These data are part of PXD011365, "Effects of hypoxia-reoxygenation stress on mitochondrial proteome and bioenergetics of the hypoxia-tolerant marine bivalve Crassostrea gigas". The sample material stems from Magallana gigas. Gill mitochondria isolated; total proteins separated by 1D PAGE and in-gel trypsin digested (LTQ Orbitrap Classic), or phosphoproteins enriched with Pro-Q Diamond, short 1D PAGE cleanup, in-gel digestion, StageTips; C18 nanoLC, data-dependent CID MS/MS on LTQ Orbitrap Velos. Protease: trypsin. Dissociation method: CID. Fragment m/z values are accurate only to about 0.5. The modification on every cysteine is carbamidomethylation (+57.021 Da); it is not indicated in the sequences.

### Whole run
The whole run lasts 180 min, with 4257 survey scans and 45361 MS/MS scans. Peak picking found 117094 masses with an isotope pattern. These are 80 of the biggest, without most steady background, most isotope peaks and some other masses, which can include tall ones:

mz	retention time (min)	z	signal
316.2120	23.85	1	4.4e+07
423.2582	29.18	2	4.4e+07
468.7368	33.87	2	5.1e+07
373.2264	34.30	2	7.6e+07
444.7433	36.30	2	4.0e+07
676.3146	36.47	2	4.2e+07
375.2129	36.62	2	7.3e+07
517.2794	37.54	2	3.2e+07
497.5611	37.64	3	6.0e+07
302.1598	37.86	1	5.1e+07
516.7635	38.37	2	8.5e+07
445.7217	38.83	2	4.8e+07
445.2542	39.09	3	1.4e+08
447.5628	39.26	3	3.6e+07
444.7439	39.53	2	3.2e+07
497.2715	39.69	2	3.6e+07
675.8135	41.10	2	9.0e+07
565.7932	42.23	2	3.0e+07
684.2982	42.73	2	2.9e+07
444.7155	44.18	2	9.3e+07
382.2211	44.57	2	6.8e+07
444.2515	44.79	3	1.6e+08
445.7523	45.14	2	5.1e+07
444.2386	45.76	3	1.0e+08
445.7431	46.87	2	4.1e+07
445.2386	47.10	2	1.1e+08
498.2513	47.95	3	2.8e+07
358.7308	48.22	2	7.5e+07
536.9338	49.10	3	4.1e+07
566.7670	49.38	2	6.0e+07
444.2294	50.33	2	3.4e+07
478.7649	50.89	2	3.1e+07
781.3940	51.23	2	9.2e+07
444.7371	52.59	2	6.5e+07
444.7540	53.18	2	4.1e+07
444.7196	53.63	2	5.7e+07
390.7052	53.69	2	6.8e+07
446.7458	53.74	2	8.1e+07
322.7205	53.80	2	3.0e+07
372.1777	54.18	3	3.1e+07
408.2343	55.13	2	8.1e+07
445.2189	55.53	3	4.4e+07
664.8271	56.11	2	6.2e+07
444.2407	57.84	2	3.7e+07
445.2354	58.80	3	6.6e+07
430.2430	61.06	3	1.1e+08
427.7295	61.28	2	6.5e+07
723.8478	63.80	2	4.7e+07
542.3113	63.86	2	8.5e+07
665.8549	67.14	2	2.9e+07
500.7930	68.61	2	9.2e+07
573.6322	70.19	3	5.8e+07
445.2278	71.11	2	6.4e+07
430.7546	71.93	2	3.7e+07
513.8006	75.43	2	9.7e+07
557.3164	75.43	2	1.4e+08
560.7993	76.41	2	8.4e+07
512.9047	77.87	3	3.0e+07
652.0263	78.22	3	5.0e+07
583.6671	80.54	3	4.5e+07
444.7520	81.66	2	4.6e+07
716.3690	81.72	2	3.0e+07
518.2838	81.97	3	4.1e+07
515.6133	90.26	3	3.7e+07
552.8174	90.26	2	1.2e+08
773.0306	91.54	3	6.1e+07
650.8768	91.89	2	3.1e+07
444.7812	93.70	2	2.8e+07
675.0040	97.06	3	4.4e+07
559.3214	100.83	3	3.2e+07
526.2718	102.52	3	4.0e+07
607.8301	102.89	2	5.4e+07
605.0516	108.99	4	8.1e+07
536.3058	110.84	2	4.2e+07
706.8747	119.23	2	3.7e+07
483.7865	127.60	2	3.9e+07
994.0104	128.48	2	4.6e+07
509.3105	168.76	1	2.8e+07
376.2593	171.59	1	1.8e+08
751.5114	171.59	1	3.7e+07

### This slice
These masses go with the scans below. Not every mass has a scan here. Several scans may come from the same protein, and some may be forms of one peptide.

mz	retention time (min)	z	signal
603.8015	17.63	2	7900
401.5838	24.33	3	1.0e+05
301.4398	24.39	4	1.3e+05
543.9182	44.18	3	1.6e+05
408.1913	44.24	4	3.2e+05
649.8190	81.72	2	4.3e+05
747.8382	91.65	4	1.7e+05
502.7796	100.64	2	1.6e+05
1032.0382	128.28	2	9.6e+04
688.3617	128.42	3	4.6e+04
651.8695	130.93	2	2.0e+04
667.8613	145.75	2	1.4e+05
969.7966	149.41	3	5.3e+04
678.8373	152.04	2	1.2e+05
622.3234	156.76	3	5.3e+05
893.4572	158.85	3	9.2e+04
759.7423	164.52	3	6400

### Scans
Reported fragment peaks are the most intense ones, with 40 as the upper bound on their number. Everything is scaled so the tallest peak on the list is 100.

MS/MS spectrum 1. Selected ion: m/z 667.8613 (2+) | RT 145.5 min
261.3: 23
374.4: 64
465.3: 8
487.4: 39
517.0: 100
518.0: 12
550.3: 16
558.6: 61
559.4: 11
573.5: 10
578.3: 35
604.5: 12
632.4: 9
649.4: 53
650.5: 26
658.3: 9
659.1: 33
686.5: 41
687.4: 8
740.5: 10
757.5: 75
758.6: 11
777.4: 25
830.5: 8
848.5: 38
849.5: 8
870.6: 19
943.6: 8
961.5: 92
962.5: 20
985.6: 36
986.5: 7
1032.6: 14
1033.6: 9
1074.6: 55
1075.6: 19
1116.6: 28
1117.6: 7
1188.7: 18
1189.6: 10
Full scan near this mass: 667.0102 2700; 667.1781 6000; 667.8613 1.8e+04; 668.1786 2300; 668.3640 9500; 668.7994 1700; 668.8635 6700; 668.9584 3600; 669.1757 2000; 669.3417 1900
Peak assignments: 261.3: y2 +NK, 374.4: y3 +L, 487.4: y4 +I, 686.5: y6 +QA, 757.5: y7 +A, 870.6: y8 +L, 985.6: y9 +D, 1116.6: y10 +M, 632.4: y11^2 +F, 465.3: b4, 578.3: b5 +L, 649.4: b6 +A, 777.4: b7 +Q, 848.5: b8 +A, 961.5: b9 +I, 1074.6: b10 +L, 1188.7: b11 +N, 740.5: y7-NH3, 830.5: b8-H2O, 943.6: b9-H2O, 550.3: a5, 558.6: y5 or y10^2, 659.1: parent-H2O^2, 650.5: b6 iso1, 687.4: y6 iso1, 758.6: y7 iso1, 849.5: b8 iso1, 962.5: b9 iso1, 986.5: y9 iso1, 1075.6: b10 iso1, 1117.6: y10 iso1, 1189.6: b11 iso1
Candidates, best first:
1. AFMDLAQAILNK [99%]
Source protein: Ras-related protein Rab-10 (CGI_10021264, K1R4S7, Magallana gigas)

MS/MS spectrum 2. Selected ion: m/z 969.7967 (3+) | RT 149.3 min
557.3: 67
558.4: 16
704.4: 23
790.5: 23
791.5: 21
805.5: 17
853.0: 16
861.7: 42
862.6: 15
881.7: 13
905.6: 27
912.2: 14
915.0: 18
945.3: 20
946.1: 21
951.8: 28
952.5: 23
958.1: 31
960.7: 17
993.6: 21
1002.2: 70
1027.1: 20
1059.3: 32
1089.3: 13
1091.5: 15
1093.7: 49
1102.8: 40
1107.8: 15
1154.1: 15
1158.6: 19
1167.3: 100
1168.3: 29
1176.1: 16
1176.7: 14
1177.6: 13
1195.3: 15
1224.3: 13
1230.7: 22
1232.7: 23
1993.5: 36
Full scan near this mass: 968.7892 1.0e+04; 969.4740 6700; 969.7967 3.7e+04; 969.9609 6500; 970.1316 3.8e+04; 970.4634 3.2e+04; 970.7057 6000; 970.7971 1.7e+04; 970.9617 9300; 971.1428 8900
Peak assignments: 557.3: y5, 704.4: y6 +F, 905.6: y8 +NS, 945.3: y16^2, 912.2: y24^3, 790.5: b7, 1232.7: b11, 881.7: b15^2, 1002.2: b17^2 +QL, 1059.3: b18^2 +N, 1102.8: b19^2 +S, 1176.1: b20^2 +F, 1093.7: b19-H2O^2, 1167.3: b20-H2O^2, 558.4: y5 iso1
Candidates, best first:
1. [Acetyl]-MDTSSIITQVNRDEEQLNSFPPSEK [90%]
Source protein: protein-serine/threonine phosphatase (CGI_10010518, K1Q1E7, Magallana gigas)

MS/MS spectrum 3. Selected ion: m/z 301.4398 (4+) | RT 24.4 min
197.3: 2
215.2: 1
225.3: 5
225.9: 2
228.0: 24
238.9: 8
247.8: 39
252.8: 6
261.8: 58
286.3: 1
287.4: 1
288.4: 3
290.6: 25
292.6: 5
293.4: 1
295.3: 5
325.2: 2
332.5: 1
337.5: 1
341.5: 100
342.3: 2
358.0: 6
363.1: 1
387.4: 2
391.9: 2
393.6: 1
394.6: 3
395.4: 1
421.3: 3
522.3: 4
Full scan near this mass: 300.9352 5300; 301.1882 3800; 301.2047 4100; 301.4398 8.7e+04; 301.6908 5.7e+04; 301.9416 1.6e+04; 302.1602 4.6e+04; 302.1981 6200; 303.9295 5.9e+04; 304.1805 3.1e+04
Peak assignments: 292.6: y5^2, 341.5: y6^2 +P, 228.0: y6^3, 391.9: y7^2 +T, 421.3: b4, 522.3: b5 +T, 261.8: b5^2 or y7^3
Candidates, best first:
1. LHGITPARPLK [90%]
Source protein: Large ribosomal subunit protein eL34 (A0A8W8NT75, Magallana gigas)

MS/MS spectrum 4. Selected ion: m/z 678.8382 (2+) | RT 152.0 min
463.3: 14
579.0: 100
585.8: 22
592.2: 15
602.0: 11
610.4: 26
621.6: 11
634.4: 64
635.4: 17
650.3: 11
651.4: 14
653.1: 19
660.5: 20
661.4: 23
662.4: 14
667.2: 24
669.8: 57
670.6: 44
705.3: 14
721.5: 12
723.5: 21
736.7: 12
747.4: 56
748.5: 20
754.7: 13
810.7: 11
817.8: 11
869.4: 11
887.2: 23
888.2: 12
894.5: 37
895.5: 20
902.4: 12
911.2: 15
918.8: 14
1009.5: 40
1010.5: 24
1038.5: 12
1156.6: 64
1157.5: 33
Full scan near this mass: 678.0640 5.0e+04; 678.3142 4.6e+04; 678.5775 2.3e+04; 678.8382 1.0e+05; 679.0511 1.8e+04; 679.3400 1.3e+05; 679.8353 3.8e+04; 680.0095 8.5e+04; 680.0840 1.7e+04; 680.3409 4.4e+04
Peak assignments: 634.4: y6, 747.4: y7 +L, 894.5: y8 +F, 1009.5: y9 +D, 1156.6: y10 +F, 579.0: y10^2, 463.3: b4, 610.4: b5 +F, 723.5: b6 +L, 1038.5: b9 +DEA, 705.3: b6-H2O, 669.8: parent-H2O^2, 635.4: y6 iso1, 748.5: y7 iso1, 895.5: y8 iso1, 1010.5: y9 iso1, 1157.5: y10 iso1
Candidates, best first:
1. SLFDFLDEAATK [99%]
Source protein: Plexin-A1 (CGI_10015752, K1S2U9, Magallana gigas)

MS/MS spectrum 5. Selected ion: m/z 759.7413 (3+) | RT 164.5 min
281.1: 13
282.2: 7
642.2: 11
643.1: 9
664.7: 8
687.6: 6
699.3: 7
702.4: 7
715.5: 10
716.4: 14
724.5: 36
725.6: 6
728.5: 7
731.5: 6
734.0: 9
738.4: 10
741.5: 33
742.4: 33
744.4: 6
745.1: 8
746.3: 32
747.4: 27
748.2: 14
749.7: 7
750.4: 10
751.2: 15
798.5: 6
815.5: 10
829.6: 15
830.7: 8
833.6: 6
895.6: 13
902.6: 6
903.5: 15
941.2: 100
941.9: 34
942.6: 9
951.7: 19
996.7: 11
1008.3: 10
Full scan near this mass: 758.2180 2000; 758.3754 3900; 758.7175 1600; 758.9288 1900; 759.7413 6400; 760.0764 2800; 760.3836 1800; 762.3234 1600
Peak assignments: 716.4: y6, 829.6: y7 +I, 942.6: y8 +L, 746.3: b7, 724.5: b13^2, 951.7: b17^2, 1008.3: b18^2 +L, 699.3: y6-NH3, 728.5: b7-H2O, 715.5: b13-H2O^2, 815.5: y14^2 or a8, 830.7: y7 iso1
Candidates, best first:
1. FGVEDVVPETFNLIEVLLDK with an M+1 precursor [90%]
Source protein: Diacylglycerol kinase (A0A8W8NPS5, Magallana gigas)

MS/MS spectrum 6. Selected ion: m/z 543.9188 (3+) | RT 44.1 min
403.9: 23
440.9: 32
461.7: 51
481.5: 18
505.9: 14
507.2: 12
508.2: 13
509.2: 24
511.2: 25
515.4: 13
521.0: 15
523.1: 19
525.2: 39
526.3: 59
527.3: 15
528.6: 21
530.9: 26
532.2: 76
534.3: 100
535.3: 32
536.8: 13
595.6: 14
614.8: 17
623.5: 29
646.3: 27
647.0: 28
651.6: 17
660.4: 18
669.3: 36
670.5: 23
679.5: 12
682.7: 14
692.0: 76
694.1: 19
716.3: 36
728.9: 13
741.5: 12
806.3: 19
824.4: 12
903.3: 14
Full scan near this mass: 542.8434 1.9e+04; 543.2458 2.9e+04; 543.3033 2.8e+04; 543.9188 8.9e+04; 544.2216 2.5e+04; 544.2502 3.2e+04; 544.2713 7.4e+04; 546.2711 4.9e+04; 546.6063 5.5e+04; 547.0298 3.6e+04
Peak assignments: 669.3: y5, 806.3: y6 +H, 623.5: y10^2, 692.0: y11^2 +H, 461.7: y11^3, 824.4: b7, 481.5: b8^2 +H, 525.2: b9^2 +S, 403.9: y6^2 or b7-H2O^2
Candidates, best first:
1. SCHLNLVHSYEDR [98%]
Source protein: SAM domain-containing protein (A0A8W8MZ98, Magallana gigas)

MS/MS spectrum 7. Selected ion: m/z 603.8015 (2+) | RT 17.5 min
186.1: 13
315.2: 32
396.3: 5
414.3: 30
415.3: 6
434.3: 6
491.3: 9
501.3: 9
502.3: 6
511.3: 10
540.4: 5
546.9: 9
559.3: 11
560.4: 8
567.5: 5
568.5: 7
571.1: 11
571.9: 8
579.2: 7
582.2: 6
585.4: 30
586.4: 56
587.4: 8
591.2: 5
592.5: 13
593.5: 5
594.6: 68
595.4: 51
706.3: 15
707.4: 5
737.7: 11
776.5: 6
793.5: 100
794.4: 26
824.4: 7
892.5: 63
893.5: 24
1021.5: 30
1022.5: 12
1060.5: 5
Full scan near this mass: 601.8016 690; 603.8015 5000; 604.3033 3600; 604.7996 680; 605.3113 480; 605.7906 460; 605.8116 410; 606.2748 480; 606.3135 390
Peak assignments: 434.3: y4, 491.3: y5 +G, 592.5: y6 +T, 706.3: y7 +N, 793.5: y8 +S, 892.5: y9 +V, 1021.5: y10 +E, 511.3: y10^2, 546.9: y11^2 +A, 186.1: b2 +NA, 315.2: b3 +E, 414.3: b4 +V, 501.3: b5 +S, 1060.5: b11, 776.5: y8-NH3, 396.3: b4-H2O, 594.6: parent-H2O^2, 415.3: b4 iso1, 593.5: y6 iso1, 707.4: y7 iso1, 794.4: y8 iso1, 893.5: y9 iso1, 1022.5: y10 iso1
Candidates, best first:
1. NAEVSNTGSSIK [99%]
Source protein: Carbonic anhydrase (CGI_10009059, K1QSG0, Magallana gigas)

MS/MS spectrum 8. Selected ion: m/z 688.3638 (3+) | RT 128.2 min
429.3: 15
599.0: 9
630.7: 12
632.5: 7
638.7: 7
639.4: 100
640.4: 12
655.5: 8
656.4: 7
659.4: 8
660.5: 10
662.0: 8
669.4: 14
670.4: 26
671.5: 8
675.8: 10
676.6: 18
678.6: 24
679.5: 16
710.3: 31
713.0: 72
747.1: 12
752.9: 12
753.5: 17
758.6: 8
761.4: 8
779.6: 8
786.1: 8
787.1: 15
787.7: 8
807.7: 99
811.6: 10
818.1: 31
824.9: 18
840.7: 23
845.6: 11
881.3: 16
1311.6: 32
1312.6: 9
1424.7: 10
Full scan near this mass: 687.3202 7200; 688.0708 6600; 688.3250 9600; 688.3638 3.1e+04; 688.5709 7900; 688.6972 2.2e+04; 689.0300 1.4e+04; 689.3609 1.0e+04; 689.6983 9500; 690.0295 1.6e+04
Peak assignments: 429.3: y5, 639.4: y7 +PI, 747.1: y14^2, 811.6: y15^2 +E, 599.0: b10^2, 1311.6: b11 +D, 1424.7: b12 +I, 713.0: b12^2, 761.4: b13^2 +P, 818.1: b14^2 +I, 640.4: y7 iso1, 1312.6: b11 iso1
Candidates, best first:
1. ITINEELYGYDIPIPGGAK [90%]
Source protein: Uncharacterized protein (A0A8W8IZ48, Magallana gigas)

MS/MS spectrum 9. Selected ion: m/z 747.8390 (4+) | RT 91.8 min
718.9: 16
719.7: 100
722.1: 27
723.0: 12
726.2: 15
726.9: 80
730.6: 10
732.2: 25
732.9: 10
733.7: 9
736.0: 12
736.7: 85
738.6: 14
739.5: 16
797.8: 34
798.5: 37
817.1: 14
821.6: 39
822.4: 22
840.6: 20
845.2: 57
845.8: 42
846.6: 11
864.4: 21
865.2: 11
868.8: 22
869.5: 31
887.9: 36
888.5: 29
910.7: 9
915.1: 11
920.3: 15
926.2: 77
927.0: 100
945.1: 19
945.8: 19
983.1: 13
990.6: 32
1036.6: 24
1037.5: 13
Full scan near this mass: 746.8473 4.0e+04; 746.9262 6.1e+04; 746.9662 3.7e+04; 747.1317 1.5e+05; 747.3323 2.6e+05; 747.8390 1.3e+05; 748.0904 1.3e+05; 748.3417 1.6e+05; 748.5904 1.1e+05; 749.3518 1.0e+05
Peak assignments: 840.6: y7, 739.5: y13^2, 990.6: b9
Candidates, best first:
1. DSLKMSQLSM[Oxidation]DMKTQSSFSNFDSTEK [30%]
2. ECATYTPDN[Deamidated]DRVGQQNIVQYHHWR [5%]

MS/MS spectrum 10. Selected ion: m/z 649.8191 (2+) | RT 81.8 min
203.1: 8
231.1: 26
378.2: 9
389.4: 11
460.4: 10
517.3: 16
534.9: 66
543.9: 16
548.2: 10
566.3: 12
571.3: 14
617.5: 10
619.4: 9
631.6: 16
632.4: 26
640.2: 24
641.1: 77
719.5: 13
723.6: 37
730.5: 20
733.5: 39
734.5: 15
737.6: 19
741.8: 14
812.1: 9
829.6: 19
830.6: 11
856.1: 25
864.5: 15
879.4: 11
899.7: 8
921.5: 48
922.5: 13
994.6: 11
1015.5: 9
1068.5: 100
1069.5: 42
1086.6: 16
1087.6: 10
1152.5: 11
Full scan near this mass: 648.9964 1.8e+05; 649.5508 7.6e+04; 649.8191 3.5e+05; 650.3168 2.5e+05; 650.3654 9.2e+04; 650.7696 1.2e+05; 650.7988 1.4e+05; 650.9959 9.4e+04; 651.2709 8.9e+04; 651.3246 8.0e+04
Peak assignments: 460.4: y4, 733.5: y7 +SSV, 864.5: y8 +M, 921.5: y9 +G, 1068.5: y10 +F, 534.9: y10^2, 231.1: b2 +TE, 378.2: b3 +F, 566.3: b5 +GM, 1152.5: b11, 548.2: b5-H2O, 203.1: a2, 641.1: parent-H2O^2, 734.5: y7 iso1, 922.5: y9 iso1, 1069.5: y10 iso1
Candidates, best first:
1. TEFGMSSVEAIK [99%]
Source protein: SAM domain-containing protein (A0A8W8MZ98, Magallana gigas)

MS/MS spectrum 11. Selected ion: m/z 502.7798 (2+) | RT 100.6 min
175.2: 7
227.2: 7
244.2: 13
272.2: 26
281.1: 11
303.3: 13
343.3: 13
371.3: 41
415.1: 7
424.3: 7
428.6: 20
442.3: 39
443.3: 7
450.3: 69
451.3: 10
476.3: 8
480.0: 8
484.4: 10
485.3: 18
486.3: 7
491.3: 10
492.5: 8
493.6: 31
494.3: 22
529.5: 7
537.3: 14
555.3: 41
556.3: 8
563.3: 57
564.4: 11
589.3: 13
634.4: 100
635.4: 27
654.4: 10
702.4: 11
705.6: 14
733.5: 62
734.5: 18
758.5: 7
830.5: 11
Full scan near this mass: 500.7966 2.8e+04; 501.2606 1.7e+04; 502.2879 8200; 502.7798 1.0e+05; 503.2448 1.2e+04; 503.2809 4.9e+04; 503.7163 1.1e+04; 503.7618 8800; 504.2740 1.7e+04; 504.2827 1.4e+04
Peak assignments: 175.2: y1 +R, 303.3: y2 +Q, 450.3: y3 +F, 563.3: y4 +I, 634.4: y5 +A, 733.5: y6 +V, 272.2: b3 +N[Deamidated]GV, 371.3: b4 +V, 442.3: b5 +A, 555.3: b6 +I, 702.4: b7 +F, 830.5: b8 +Q, 424.3: b5-H2O, 537.3: b6-H2O, 244.2: a3, 343.3: a4, 493.6: parent-H2O^2, 443.3: b5 iso1, 451.3: y3 iso1, 556.3: b6 iso1, 564.4: y4 iso1, 635.4: y5 iso1, 734.5: y6 iso1
Candidates, best first:
1. N[Deamidated]GVVAIFQR [98%]
Source protein: CBM20 domain-containing protein (A0A8W8K8N0, Magallana gigas)

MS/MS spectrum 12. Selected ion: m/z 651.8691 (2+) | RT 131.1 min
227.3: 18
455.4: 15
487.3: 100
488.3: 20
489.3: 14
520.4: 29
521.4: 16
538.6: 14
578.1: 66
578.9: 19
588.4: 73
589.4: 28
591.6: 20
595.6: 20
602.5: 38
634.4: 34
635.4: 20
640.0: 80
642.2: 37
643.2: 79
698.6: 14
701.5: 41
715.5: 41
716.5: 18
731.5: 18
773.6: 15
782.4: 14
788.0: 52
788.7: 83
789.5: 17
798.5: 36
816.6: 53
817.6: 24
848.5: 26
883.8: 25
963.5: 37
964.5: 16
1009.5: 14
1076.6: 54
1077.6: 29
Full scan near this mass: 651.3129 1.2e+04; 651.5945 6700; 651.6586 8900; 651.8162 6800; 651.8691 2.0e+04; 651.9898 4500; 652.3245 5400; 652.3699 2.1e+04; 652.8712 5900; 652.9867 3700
Peak assignments: 487.3: y4, 588.4: y5 +T, 701.5: y6 +I, 848.5: y7 +F, 963.5: y8 +D, 1076.6: y9 +L, 595.6: y10^2 +L, 227.3: b2 +LL, 455.4: b4 +LD, 602.5: b5 +F, 715.5: b6 +I, 816.6: b7 +T, 798.5: b7-H2O, 643.2: parent-H2O^2, 488.3: y4 iso1, 589.4: y5 iso1, 716.5: b6 iso1, 817.6: b7 iso1, 964.5: y8 iso1, 1077.6: y9 iso1
Candidates, best first:
1. LLLDFITPENK [99%]
Source protein: Diacylglycerol kinase (A0A8W8NPS5, Magallana gigas)

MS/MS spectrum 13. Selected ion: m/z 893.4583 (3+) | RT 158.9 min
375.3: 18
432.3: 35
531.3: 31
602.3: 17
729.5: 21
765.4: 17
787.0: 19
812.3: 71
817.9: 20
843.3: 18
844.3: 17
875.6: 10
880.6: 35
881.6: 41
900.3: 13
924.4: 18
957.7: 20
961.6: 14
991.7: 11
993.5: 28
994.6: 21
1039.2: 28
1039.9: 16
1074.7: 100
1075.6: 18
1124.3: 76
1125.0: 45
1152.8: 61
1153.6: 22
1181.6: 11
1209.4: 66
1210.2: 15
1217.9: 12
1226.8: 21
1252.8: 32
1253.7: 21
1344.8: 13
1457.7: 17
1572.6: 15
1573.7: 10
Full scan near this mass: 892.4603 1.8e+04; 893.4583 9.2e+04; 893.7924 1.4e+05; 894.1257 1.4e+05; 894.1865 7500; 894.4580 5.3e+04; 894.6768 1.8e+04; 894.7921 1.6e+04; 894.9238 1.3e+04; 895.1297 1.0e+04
Peak assignments: 375.3: y3 +LSR, 432.3: y4 +G, 531.3: y5 +V, 602.3: y6 +A, 765.4: y7 +Y, 880.6: y8 +D, 993.5: y9 +I, 1226.8: y22^2, 924.4: b9, 1181.6: b11 +QE, 1344.8: b12 +Y, 1457.7: b13 +I, 729.5: b13^2, 1572.6: b14 +D, 787.0: b14^2, 843.3: b15^2 +I, 900.3: b16^2 +I, 957.7: b17^2 +D, 1039.2: b18^2 +Y, 1074.7: b19^2 +A, 1124.3: b20^2 +V, 1152.8: b21^2 +G, 1209.4: b22^2 +L, 1252.8: b23^2 +S, 994.6: y9 iso1, 1573.7: b14 iso1
Candidates, best first:
1. ILPEGEGEVQEYIDIIDYAVGLSR [99%]
Source protein: aldehyde dehydrogenase (NAD(+)) (A0A8W8HYG4, Magallana gigas)

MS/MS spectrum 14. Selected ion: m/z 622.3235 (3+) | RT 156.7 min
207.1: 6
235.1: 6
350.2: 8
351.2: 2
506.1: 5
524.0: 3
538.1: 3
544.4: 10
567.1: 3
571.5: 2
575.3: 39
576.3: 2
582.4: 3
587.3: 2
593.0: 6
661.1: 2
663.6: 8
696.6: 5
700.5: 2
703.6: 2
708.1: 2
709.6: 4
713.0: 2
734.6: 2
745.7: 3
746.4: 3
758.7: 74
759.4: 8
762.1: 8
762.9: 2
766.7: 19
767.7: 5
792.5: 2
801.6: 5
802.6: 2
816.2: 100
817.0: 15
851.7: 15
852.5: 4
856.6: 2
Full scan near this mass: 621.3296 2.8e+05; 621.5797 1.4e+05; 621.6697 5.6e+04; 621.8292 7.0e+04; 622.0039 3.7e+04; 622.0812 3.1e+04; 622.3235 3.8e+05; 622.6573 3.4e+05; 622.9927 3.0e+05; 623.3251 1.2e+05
Peak assignments: 792.5: y6, 758.7: y13^2, 816.2: y14^2 +D, 544.4: y14^3, 851.7: y15^2 +A, 235.1: b2 +YA, 350.2: b3 +D, 207.1: a2, 351.2: b3 iso1
Candidates, best first:
1. YADPVADLLDKWGVFR [90%]
Source protein: protein-serine/threonine phosphatase (CGI_10010518, K1Q1E7, Magallana gigas)

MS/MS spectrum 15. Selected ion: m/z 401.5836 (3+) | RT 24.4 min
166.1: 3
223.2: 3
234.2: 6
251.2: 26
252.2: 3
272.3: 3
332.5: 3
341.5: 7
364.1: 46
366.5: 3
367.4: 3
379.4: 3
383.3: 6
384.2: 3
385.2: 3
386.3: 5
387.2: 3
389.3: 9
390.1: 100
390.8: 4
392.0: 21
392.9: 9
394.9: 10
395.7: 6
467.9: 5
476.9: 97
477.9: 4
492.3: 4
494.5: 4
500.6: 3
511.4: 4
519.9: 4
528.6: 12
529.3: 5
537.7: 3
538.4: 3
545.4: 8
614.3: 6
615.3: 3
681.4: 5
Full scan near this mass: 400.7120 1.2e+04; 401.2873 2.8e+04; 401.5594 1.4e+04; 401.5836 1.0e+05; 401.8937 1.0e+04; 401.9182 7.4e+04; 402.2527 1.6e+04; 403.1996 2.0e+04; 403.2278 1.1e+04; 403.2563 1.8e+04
Peak assignments: 681.4: y6, 341.5: y6^2, 392.0: y7^2 +T, 476.9: y9^2 +GI, 545.4: y10^2 +H, 364.1: y10^3, 251.2: b2 +LH, 528.6: b10^2, 223.2: a2
Candidates, best first:
1. LHGITPARPLK [98%]
Source protein: Large ribosomal subunit protein eL34 (A0A8W8NT75, Magallana gigas)

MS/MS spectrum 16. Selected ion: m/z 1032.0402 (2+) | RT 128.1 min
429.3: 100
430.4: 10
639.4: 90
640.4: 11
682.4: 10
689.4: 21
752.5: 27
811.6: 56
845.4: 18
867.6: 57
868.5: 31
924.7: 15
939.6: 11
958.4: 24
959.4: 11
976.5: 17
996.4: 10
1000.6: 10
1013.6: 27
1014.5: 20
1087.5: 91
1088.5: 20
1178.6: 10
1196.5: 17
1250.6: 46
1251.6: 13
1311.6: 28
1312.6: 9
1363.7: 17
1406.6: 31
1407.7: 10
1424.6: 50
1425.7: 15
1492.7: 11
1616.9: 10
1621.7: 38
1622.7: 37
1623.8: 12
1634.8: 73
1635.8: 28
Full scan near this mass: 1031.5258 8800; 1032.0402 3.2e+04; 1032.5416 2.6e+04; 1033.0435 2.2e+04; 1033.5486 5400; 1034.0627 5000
Same neutral mass as scan 8, at another charge and at about the same time. Recurring here: that scan's b11, b12, y5, y7 and y15^2.
Peak assignments: 429.3: y5, 639.4: y7 +PI, 752.5: y8 +I, 867.6: y9 +D, 1087.5: y11 +GY, 1250.6: y12 +Y, 1363.7: y13 +L, 1492.7: y14 +E, 1621.7: y15 +E, 811.6: y15^2, 976.5: b8, 1196.5: b10 +GY, 1311.6: b11 +D, 1424.6: b12 +I, 1634.8: b14 +PI, 1013.6: y10-NH3, 682.4: b6-H2O, 958.4: b8-H2O, 1178.6: b10-H2O, 1406.6: b12-H2O, 1616.9: b14-H2O, 430.4: y5 iso1, 640.4: y7 iso1, 868.5: y9 iso1, 1014.5: y10-NH3 iso1, 1088.5: y11 iso1, 1251.6: y12 iso1, 1312.6: b11 iso1, 1425.7: b12 iso1, 1622.7: y15 iso1, 1635.8: b14 iso1
Candidates, best first:
1. ITINEELYGYDIPIPGGAK [99%]
Source protein: Uncharacterized protein (A0A8W8IZ48, Magallana gigas)

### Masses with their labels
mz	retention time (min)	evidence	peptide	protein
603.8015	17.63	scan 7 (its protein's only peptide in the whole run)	NAEVSNTGSSIK	Carbonic anhydrase (K1QSG0) (rests on one peptide)
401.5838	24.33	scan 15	LHGITPARPLK	Large ribosomal subunit protein eL34 (A0A8W8NT75)
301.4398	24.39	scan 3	LHGITPARPLK	Large ribosomal subunit protein eL34 (A0A8W8NT75)
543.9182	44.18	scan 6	SCHLNLVHSYEDR	SAM domain-containing protein (A0A8W8MZ98)
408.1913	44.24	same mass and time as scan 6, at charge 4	SCHLNLVHSYEDR	SAM domain-containing protein (A0A8W8MZ98)
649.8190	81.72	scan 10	TEFGMSSVEAIK	SAM domain-containing protein (A0A8W8MZ98)
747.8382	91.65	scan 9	DSLKMSQLSM[Oxidation]DMKTQSSFSNFDSTEK (only a guess)	-
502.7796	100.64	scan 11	N[Deamidated]GVVAIFQR	CBM20 domain-containing protein (A0A8W8K8N0)
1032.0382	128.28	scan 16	ITINEELYGYDIPIPGGAK	Uncharacterized protein (A0A8W8IZ48)
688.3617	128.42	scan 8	ITINEELYGYDIPIPGGAK	Uncharacterized protein (A0A8W8IZ48)
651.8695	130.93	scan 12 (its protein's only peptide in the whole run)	LLLDFITPENK	Diacylglycerol kinase (A0A8W8NPS5) (rests on one peptide)
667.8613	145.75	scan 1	AFMDLAQAILNK	Ras-related protein Rab-10 (K1R4S7)
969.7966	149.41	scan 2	[Acetyl]-MDTSSIITQVNRDEEQLNSFPPSEK	protein-serine/threonine phosphatase (K1Q1E7)
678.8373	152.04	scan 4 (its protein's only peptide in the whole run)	SLFDFLDEAATK	Plexin-A1 (K1S2U9) (rests on one peptide)
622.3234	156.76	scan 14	YADPVADLLDKWGVFR	protein-serine/threonine phosphatase (K1Q1E7)
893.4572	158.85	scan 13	ILPEGEGEVQEYIDIIDYAVGLSR	aldehyde dehydrogenase (NAD(+)) (A0A8W8HYG4)
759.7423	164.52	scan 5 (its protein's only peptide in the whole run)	FGVEDVVPETFNLIEVLLDK with an M+1 precursor	Diacylglycerol kinase (A0A8W8NPS5) (rests on one peptide)

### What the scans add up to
- Scans 2 and 14: 2 peptides of protein-serine/threonine phosphatase (CGI_10010518, K1Q1E7, Magallana gigas). These scans cover residues 24-48 and 186-201 of its 320 residues.
- Scans 5 and 12: 2 peptides of Diacylglycerol kinase (A0A8W8NPS5, Magallana gigas). These scans cover residues 446-465 and 530-540 of its 964 residues.
- Scans 6 and 10: 2 peptides of SAM domain-containing protein (A0A8W8MZ98, Magallana gigas). These scans cover residues 219-231 and 466-477 of its 489 residues.